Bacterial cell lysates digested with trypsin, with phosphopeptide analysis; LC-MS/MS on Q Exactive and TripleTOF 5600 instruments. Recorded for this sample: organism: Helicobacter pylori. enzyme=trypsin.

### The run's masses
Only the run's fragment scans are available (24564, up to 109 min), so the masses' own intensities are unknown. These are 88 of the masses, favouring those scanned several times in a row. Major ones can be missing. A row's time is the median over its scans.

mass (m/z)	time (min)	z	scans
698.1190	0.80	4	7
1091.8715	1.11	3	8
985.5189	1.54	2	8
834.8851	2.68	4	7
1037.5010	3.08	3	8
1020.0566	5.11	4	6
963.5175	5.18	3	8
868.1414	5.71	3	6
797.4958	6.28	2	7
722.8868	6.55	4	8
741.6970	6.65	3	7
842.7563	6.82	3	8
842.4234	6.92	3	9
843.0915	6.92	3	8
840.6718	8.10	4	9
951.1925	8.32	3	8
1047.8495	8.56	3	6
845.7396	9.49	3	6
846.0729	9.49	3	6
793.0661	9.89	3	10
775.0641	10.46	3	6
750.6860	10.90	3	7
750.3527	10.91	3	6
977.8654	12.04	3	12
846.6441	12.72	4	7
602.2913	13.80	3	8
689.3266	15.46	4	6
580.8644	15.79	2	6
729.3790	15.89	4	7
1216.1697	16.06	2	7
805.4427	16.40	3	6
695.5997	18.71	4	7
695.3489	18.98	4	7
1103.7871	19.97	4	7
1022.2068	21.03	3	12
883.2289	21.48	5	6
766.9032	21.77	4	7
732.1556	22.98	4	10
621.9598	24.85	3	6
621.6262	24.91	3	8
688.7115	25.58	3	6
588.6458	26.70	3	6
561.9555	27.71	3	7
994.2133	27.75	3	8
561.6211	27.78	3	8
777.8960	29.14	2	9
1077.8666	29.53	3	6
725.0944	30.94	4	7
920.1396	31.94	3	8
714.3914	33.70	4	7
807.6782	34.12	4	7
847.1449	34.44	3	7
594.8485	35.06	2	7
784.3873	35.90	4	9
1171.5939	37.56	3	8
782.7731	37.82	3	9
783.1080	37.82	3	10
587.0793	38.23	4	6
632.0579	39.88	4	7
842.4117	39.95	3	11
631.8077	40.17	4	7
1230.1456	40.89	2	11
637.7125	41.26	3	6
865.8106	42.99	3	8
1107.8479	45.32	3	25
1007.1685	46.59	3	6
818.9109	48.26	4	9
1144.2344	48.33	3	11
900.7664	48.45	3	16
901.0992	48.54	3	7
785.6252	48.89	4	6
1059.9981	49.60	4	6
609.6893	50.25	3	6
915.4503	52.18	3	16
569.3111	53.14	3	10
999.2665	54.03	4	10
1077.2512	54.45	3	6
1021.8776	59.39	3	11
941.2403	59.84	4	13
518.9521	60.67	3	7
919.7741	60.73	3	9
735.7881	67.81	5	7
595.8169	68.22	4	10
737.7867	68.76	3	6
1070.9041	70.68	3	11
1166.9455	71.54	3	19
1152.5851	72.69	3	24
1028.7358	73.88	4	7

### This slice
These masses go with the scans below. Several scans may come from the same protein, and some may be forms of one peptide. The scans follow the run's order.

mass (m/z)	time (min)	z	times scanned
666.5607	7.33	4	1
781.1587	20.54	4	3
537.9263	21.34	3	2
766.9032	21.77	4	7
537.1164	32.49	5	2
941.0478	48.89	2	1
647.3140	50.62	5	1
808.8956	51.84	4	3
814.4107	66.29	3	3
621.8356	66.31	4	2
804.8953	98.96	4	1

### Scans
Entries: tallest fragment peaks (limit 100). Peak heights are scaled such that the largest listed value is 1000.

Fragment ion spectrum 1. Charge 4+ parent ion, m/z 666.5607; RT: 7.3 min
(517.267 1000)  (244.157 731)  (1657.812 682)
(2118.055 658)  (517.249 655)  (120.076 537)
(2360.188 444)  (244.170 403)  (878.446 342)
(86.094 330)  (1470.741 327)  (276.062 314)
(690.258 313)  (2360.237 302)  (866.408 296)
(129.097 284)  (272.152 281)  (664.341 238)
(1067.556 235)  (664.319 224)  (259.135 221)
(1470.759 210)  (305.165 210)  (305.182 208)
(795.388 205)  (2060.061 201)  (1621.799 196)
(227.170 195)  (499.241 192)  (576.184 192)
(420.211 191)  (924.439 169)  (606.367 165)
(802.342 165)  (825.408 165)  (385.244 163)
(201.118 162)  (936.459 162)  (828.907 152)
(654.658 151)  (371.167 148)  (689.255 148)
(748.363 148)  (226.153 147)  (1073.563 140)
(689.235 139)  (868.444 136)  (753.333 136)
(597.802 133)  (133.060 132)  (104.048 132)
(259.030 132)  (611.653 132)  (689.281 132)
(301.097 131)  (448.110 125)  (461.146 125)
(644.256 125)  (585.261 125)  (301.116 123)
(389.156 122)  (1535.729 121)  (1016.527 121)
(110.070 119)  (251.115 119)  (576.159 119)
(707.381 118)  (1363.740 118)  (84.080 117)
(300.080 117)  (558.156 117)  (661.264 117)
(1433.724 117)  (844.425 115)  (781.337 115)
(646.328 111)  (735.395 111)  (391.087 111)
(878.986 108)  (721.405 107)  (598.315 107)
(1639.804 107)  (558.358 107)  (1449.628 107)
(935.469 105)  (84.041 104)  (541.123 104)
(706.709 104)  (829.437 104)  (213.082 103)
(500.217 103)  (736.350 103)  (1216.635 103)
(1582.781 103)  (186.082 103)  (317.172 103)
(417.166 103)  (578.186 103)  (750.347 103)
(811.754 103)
Top candidate: NDVMDGVASMIHEVGIEAMFPDGTK, highly likely, 85%
Source protein: a variant or close relative of Urease subunit alpha (ureA, P14916)
Labelled peaks:
84.080,immonium K-NH3
86.094,immonium L/I
110.070,immonium H
259.135,y5^2
305.182,y3
420.211,y4
517.267,y5
646.328,y6-H2O
802.342,b8
866.408,y8

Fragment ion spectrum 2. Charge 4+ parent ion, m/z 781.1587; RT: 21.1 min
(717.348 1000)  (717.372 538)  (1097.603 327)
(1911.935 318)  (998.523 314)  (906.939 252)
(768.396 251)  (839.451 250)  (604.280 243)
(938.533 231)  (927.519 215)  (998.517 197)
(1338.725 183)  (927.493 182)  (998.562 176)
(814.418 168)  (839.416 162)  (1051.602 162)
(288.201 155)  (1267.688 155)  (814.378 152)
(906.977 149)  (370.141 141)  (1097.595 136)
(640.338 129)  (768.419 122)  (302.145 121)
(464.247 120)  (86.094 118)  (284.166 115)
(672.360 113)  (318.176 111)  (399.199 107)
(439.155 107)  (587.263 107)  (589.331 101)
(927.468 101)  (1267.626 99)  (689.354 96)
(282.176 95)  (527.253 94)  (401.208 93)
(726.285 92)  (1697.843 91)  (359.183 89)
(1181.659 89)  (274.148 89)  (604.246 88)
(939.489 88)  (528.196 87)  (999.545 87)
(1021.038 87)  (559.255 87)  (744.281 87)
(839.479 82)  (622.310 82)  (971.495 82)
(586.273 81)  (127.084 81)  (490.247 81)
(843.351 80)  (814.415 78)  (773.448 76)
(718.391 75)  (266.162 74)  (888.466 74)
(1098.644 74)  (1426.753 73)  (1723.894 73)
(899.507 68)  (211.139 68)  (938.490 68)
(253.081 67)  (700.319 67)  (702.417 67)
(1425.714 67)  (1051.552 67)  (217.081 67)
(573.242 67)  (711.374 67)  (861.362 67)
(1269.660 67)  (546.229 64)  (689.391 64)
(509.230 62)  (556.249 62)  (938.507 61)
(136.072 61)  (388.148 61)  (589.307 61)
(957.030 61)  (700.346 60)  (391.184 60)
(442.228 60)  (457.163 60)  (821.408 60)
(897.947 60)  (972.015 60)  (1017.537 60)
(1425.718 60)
Top candidate: (+57.02)-APYTDLPIAVLVNGGSASASEIVAGALQDHK, more likely than not, 70%
Source protein: PDZ domain-containing protein (F7218_02155, A0A7K1NZ75) (or a close relative), if the peptide is right
Labelled peaks:
86.094,immonium L/I
266.162,y2-H2O
284.166,y2
399.199,y3
527.253,y4
640.338,y5
700.319,b6-H2O
711.374,y6
768.396,y7
839.451,y8
897.947,y19-NH3^2
938.507,y9
998.523,y30^3
1051.602,y10
1097.595,y23^2
1267.688,y12
1338.725,y13
1425.718,y14
1697.843,y18

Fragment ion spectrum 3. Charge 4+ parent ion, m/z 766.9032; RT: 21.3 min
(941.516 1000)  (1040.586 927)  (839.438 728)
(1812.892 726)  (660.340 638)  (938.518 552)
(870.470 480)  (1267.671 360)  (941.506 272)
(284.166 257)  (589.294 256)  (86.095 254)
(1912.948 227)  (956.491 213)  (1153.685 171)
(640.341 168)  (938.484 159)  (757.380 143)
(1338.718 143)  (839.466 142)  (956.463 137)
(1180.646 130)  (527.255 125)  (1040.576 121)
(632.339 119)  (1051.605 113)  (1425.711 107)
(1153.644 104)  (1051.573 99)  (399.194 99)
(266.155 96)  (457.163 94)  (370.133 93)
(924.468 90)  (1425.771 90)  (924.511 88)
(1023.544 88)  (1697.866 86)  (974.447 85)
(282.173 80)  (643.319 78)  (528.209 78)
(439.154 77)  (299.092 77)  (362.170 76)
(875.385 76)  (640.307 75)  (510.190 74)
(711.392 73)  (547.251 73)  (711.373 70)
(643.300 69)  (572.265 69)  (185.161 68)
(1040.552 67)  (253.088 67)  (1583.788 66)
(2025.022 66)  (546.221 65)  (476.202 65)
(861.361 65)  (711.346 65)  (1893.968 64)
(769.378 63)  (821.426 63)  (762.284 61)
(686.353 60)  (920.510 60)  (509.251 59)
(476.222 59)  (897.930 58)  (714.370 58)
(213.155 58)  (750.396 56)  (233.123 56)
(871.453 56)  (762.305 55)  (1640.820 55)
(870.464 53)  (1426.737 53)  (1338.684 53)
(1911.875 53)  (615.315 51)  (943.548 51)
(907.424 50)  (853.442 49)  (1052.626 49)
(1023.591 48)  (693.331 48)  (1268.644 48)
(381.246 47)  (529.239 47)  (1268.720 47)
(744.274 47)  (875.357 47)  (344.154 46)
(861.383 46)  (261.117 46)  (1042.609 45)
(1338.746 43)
Top candidate: APYTNLPIAVLVNGGSASASEIVAGALQDHK via the M+1 peak, highly likely, 90%
Source protein: PDZ domain-containing protein (F7218_02155, A0A7K1NZ75)
Labelled peaks:
86.095,immonium L/I
284.166,y2
362.170,int. PYT
381.246,int. PIAV
399.194,y3
509.251,y4-H2O
527.255,y4
529.239,b5-H2O
547.251,b5
589.294,int. PYTNL
632.339,a6
640.341,y5
643.300,b6-NH3
660.340,b6
686.353,int. PYTNLP
711.373,y6
750.396,y7-H2O
757.380,b7
821.426,y8-H2O
839.438,y8
853.442,b8-NH3
870.470,b8
897.930,y19-NH3^2
920.510,y9-H2O
924.468,b9-NH3
938.518,y9
941.506,b9
1023.544,b10-NH3
1040.576,b10
1051.605,y10
1153.644,b11
1180.646,y11
1267.671,y12
1338.718,y13
1425.711,y14
1583.788,y16
1640.820,y17
1697.866,y18

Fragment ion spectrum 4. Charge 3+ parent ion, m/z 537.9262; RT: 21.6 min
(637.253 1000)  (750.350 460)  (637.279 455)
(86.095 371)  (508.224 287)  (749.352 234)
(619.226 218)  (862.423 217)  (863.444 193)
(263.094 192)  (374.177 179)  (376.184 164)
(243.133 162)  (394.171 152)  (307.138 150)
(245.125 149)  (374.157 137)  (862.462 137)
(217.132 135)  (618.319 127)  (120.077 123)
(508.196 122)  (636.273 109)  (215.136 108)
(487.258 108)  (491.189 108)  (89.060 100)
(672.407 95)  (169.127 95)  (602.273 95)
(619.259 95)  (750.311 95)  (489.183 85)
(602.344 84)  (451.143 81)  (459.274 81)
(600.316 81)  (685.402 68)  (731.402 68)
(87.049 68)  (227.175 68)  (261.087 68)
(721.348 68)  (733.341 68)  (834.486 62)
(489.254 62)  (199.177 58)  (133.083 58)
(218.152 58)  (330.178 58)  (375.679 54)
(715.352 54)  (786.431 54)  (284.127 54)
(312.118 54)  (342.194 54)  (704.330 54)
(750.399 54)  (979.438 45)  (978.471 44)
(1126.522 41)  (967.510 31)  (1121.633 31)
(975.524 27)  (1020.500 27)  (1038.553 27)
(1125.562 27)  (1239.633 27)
Top candidate: LMEIFDLIENSC(+57.02)K, almost certain, 98%
Source protein: Class II aldolase/adducin N-terminal domain-containing protein (B0X69_03295, A0A2A6SIR8)
Labelled peaks:
86.095,immonium L/I
227.175,int. LI
243.133,int. EI
307.138,y2
374.177,b3
375.679,y6^2
376.184,int. IFD
394.171,y3
487.258,b4
491.189,y4-NH3
508.224,y4
619.259,y5-H2O
637.253,y5
749.352,b6
750.350,y6
862.423,b7
863.444,y7
975.524,b8
978.471,y8

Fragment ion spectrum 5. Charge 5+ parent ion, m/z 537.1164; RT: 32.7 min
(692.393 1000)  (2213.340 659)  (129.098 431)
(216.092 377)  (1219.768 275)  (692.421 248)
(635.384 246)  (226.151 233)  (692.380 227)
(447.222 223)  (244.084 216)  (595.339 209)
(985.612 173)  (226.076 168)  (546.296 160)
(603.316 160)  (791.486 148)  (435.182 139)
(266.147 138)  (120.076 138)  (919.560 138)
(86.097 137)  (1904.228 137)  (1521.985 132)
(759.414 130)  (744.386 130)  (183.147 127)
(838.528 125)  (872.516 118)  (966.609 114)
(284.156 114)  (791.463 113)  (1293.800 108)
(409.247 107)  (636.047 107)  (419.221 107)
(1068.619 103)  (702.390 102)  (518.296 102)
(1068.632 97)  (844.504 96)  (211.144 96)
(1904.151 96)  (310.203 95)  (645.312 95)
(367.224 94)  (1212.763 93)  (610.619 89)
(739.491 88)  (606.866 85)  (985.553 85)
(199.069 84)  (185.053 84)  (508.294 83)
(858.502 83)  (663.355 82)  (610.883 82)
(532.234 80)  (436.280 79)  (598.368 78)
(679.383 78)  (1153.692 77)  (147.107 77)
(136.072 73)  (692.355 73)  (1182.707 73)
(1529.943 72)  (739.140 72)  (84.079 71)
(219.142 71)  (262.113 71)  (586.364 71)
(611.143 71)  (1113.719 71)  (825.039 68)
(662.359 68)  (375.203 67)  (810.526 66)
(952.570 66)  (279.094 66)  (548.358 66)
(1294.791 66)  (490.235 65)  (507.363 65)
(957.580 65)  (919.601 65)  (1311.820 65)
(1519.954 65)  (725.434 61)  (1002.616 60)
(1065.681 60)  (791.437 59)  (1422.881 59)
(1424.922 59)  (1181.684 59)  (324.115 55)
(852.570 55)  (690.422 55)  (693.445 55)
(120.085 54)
Top candidate: NEPKPLVFNIIRDIIKVPSVYVK, almost certain, 99%
Source protein: PDZ domain-containing protein (F7218_02155, A0A7K1NZ75)
Labelled peaks:
86.097,immonium L/I
324.115,b3-NH3
375.203,int. FNI
409.247,y3
447.222,int. PSVY
546.296,int. PSVYV
586.364,y15^3
595.339,y5
635.384,y16^3
662.359,b6-NH3
679.383,b6
692.393,y6
725.434,b19^3
791.463,y7
919.560,y8
952.570,y16^2
1219.768,y21^2
1529.943,y13
1904.151,y16
2213.340,y19

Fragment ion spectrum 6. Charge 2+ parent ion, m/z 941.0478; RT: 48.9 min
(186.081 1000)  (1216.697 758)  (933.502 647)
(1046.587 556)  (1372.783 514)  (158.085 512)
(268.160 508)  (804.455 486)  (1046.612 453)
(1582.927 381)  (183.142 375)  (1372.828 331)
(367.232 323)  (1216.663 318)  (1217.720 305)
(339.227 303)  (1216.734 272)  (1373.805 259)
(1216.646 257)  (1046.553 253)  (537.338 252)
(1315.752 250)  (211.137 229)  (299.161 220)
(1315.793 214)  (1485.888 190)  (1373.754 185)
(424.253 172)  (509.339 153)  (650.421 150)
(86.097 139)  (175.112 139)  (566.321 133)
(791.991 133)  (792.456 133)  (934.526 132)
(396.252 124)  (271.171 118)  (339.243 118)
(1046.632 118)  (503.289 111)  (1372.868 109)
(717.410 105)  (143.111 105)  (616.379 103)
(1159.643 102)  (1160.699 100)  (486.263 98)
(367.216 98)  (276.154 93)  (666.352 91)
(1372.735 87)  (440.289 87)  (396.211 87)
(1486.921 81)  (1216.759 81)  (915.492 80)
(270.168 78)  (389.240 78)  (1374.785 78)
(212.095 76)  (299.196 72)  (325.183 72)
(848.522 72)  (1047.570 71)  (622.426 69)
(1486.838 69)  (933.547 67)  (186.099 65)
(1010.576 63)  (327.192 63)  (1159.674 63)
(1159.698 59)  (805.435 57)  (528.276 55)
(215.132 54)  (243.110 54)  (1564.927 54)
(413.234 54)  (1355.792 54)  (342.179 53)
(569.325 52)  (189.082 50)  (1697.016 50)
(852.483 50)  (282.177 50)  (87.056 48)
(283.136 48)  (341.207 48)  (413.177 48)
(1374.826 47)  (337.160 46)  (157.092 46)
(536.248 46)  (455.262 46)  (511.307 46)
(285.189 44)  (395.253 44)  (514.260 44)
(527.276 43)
Top candidate: KAVPIGVGLIESTINLTR, highly likely, 90%
Source protein: a variant or close relative of Purine-nucleoside phosphorylase (F7218_02830, A0A7K1NZK8)
Labelled peaks:
86.097,immonium L/I
87.056,immonium N
282.177,b3-NH3
367.232,int. VPIG
424.253,int. PIGVG
486.263,y4-NH3
503.289,y4
509.339,b5
537.338,int. PIGVGL
616.379,y5
804.455,y7
915.492,y8-H2O
933.502,y8
1046.587,y9
1159.674,y10
1216.697,y11
1315.752,y12
1372.783,y13
1485.888,y14
1564.927,y15-H2O
1582.927,y15

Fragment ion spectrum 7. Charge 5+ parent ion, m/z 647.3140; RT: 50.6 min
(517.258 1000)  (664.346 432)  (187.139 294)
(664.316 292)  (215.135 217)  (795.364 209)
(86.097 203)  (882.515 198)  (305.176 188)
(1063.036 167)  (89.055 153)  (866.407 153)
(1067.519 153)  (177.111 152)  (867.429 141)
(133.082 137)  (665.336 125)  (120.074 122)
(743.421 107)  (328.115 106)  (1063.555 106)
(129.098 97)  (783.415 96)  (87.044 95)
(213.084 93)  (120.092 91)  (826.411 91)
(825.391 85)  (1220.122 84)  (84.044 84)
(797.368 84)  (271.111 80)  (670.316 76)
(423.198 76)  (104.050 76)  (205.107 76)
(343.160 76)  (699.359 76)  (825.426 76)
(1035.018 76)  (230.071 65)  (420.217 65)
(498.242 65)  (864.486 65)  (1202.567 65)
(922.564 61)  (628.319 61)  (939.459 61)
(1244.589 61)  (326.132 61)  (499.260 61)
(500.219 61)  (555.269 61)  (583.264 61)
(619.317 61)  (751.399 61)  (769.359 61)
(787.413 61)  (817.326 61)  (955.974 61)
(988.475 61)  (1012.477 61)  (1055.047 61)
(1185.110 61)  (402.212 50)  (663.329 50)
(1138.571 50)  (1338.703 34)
Top candidate: TLLKPDDVM(+15.99)DGVASMIHEVGIEAMFPDGTK, less likely, 30% / TLLKPDDVMDGVASM(+15.99)IHEVGIEAMFPDGTK, less likely, 25%
Source protein: Urease subunit alpha (ureA, P14916), if the peptide is right
Labelled peaks (best match):
84.044,immonium E-H2O
86.097,immonium L/I
104.050,immonium M
187.139,a2
215.135,b2
305.176,y3
343.160,int. DGVA
423.198,int. HEVG
499.260,y5-H2O
517.258,y5
664.316,y6
783.415,b7
795.364,y7
864.486,b8-H2O
866.407,y8
1012.477,b9-NH3
1063.036,b20^2

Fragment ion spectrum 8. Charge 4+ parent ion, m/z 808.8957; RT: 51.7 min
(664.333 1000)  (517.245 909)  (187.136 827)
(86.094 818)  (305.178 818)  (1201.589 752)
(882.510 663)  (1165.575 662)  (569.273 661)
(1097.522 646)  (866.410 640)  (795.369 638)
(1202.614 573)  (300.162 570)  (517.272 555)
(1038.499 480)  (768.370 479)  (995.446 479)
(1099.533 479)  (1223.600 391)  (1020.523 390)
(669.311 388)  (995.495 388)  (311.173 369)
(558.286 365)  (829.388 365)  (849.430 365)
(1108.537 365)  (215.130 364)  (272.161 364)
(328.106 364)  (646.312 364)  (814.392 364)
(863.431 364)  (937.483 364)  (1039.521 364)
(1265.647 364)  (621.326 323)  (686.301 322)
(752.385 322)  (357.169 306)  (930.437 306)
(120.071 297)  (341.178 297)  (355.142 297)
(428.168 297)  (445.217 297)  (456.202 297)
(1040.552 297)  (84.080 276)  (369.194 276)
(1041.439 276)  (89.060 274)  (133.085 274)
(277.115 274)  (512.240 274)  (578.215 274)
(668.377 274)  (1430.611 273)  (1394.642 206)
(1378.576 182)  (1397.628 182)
Top candidate: TLLKPDDVM(+15.99)DGVASMIHEVGIEAMFPDGTK, more likely than not, 75% / TLLKPDDVMDGVASM(+15.99)IHEVGIEAMFPDGTK, less likely, 15%
Source protein: Urease subunit alpha (ureA, P14916)
Labelled peaks (best match):
84.080,immonium K-NH3
86.094,immonium L/I
305.178,y3
445.217,int. IEAM
517.272,y5
646.312,y6-H2O
664.333,y6
795.369,y7
866.410,y8
882.510,b8
995.446,y9
1108.537,y10
1165.575,y11
1201.589,b11

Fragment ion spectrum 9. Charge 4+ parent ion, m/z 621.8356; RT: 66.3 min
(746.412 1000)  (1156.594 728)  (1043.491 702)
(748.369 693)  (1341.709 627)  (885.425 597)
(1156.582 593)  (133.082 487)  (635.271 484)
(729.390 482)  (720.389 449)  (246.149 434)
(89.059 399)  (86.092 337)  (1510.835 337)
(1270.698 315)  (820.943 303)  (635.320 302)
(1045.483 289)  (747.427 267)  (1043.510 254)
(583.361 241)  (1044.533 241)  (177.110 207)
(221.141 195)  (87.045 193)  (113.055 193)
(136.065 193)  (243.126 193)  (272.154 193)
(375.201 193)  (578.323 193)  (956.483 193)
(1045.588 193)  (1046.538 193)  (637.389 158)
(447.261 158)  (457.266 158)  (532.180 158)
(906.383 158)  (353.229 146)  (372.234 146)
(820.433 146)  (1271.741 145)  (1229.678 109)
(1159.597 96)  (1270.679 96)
Top candidate: GIK(+57.02)LNYVEAVALISAHIMEEAR, less likely, 15% / (+57.02)-GIKLNYVEAVALISAHIMEEAR, less likely, 15%
Source protein: Urease subunit alpha (ureA, P14916), if the peptide is right
Labelled peaks (best match):
375.201,y3
583.361,b5
635.271,y5
720.389,y13^2
729.390,b6-NH3
746.412,b6
748.369,y6
820.433,y15^2
885.425,y7
1043.491,y9
1045.588,b9
1156.582,y10
1510.835,b14-H2O

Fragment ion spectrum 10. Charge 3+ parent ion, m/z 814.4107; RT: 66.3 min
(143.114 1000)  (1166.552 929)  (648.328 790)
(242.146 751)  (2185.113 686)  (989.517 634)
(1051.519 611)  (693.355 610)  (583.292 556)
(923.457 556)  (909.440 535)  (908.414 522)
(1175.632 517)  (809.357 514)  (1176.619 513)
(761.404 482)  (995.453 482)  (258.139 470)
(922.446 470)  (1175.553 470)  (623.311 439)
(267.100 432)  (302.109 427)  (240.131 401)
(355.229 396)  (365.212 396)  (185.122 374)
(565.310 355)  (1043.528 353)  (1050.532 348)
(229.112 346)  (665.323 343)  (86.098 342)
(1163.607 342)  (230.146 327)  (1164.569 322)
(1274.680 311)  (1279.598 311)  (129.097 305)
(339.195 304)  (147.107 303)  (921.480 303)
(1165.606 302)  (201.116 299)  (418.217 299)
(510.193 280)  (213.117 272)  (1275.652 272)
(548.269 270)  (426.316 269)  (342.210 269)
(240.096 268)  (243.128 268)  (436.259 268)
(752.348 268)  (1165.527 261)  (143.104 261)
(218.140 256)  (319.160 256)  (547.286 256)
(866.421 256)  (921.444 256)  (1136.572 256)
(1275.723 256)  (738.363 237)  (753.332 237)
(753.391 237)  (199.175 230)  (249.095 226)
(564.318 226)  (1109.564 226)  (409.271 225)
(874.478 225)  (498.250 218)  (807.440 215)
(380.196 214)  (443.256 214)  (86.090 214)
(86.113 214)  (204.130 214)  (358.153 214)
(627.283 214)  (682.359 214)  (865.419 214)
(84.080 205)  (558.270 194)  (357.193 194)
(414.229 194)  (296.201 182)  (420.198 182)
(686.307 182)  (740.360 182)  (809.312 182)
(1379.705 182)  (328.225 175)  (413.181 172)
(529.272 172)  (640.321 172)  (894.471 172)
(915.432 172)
Top candidate: no confident match

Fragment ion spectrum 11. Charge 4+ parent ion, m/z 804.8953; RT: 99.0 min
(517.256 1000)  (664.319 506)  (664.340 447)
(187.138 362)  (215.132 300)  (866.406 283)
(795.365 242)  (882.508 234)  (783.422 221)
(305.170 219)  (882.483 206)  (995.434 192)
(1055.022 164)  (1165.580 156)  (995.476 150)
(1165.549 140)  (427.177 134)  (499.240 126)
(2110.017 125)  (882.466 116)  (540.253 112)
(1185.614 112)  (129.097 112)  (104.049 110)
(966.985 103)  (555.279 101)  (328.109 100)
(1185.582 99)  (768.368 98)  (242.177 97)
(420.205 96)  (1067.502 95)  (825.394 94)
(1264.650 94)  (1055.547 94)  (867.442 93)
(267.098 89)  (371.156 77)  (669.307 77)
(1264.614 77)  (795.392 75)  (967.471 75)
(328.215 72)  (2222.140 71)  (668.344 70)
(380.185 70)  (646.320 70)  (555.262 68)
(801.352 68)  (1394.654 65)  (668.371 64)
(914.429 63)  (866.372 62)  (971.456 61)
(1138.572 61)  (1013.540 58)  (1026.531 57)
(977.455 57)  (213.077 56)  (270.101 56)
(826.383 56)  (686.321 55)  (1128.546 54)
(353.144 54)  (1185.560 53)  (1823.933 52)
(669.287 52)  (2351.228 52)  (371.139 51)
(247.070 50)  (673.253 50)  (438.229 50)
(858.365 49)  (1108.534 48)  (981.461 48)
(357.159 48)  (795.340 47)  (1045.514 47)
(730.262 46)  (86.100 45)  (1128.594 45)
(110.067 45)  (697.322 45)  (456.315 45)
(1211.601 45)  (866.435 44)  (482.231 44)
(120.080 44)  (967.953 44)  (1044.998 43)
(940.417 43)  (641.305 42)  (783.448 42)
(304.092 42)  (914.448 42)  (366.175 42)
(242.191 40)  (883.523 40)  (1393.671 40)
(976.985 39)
Top candidate: TLLKPDDVMDGVASMIHEVGIEAMFPDGTK, almost certain, 99%
Source protein: Urease subunit alpha (ureA, P14916)
Labelled peaks:
120.080,immonium F
366.175,int. HEV
371.156,int. PDGT
420.205,y4
427.177,int. PDDV
456.315,b4
517.256,y5
646.320,y6-H2O
664.340,y6
783.422,b7
795.365,y7
866.406,y8
882.483,b8
967.953,b18-H2O^2
971.456,b27^3
976.985,b18^2
977.455,y9-H2O
995.434,y9
1013.540,b9
1044.998,y20^2
1055.022,b20^2
1108.534,y10
1128.546,b10
1165.549,y11
1185.582,b11
1211.601,b23^2
1264.614,y12
1393.671,y13
1823.933,b17
2222.140,b21

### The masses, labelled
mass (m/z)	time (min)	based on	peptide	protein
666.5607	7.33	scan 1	NDVMDGVASMIHEVGIEAMFPDGTK	a variant or close relative of ureA
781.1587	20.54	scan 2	(+57.02)-APYTDLPIAVLVNGGSASASEIVAGALQDHK (uncertain)	PDZ domain-containing protein (A0A7K1NZ75) (or a close relative), if the peptide is right
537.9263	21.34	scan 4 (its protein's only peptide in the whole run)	LMEIFDLIENSC(+57.02)K	Class II aldolase/adducin N-terminal domain-containing protein (A0A2A6SIR8) (rests on one peptide)
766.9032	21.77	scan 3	APYTNLPIAVLVNGGSASASEIVAGALQDHK via the M+1 peak	PDZ domain-containing protein (A0A7K1NZ75)
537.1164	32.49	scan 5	NEPKPLVFNIIRDIIKVPSVYVK	PDZ domain-containing protein (A0A7K1NZ75)
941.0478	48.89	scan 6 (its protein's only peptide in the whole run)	KAVPIGVGLIESTINLTR	a variant or close relative of Purine-nucleoside phosphorylase (A0A7K1NZK8) (rests on one peptide)
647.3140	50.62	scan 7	TLLKPDDVM(+15.99)DGVASMIHEVGIEAMFPDGTK (only a guess)	ureA, if the peptide is right
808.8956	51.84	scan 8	TLLKPDDVM(+15.99)DGVASMIHEVGIEAMFPDGTK (site uncertain)	ureA
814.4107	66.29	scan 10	unlabelled	-
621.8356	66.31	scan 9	GIK(+57.02)LNYVEAVALISAHIMEEAR (only a guess)	ureA, if the peptide is right
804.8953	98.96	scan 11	TLLKPDDVMDGVASMIHEVGIEAMFPDGTK	ureA

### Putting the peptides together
- Scans 1, 8 and 11: 2 peptides of Urease subunit alpha (ureA, P14916) or of its close relatives. Scans 7 and 9 may belong here too.
- Scans 3 and 5: 2 peptides of PDZ domain-containing protein (F7218_02155, A0A7K1NZ75). These scans cover residues 182-204 and 288-318 of its 459 residues. Scan 2 may belong here too.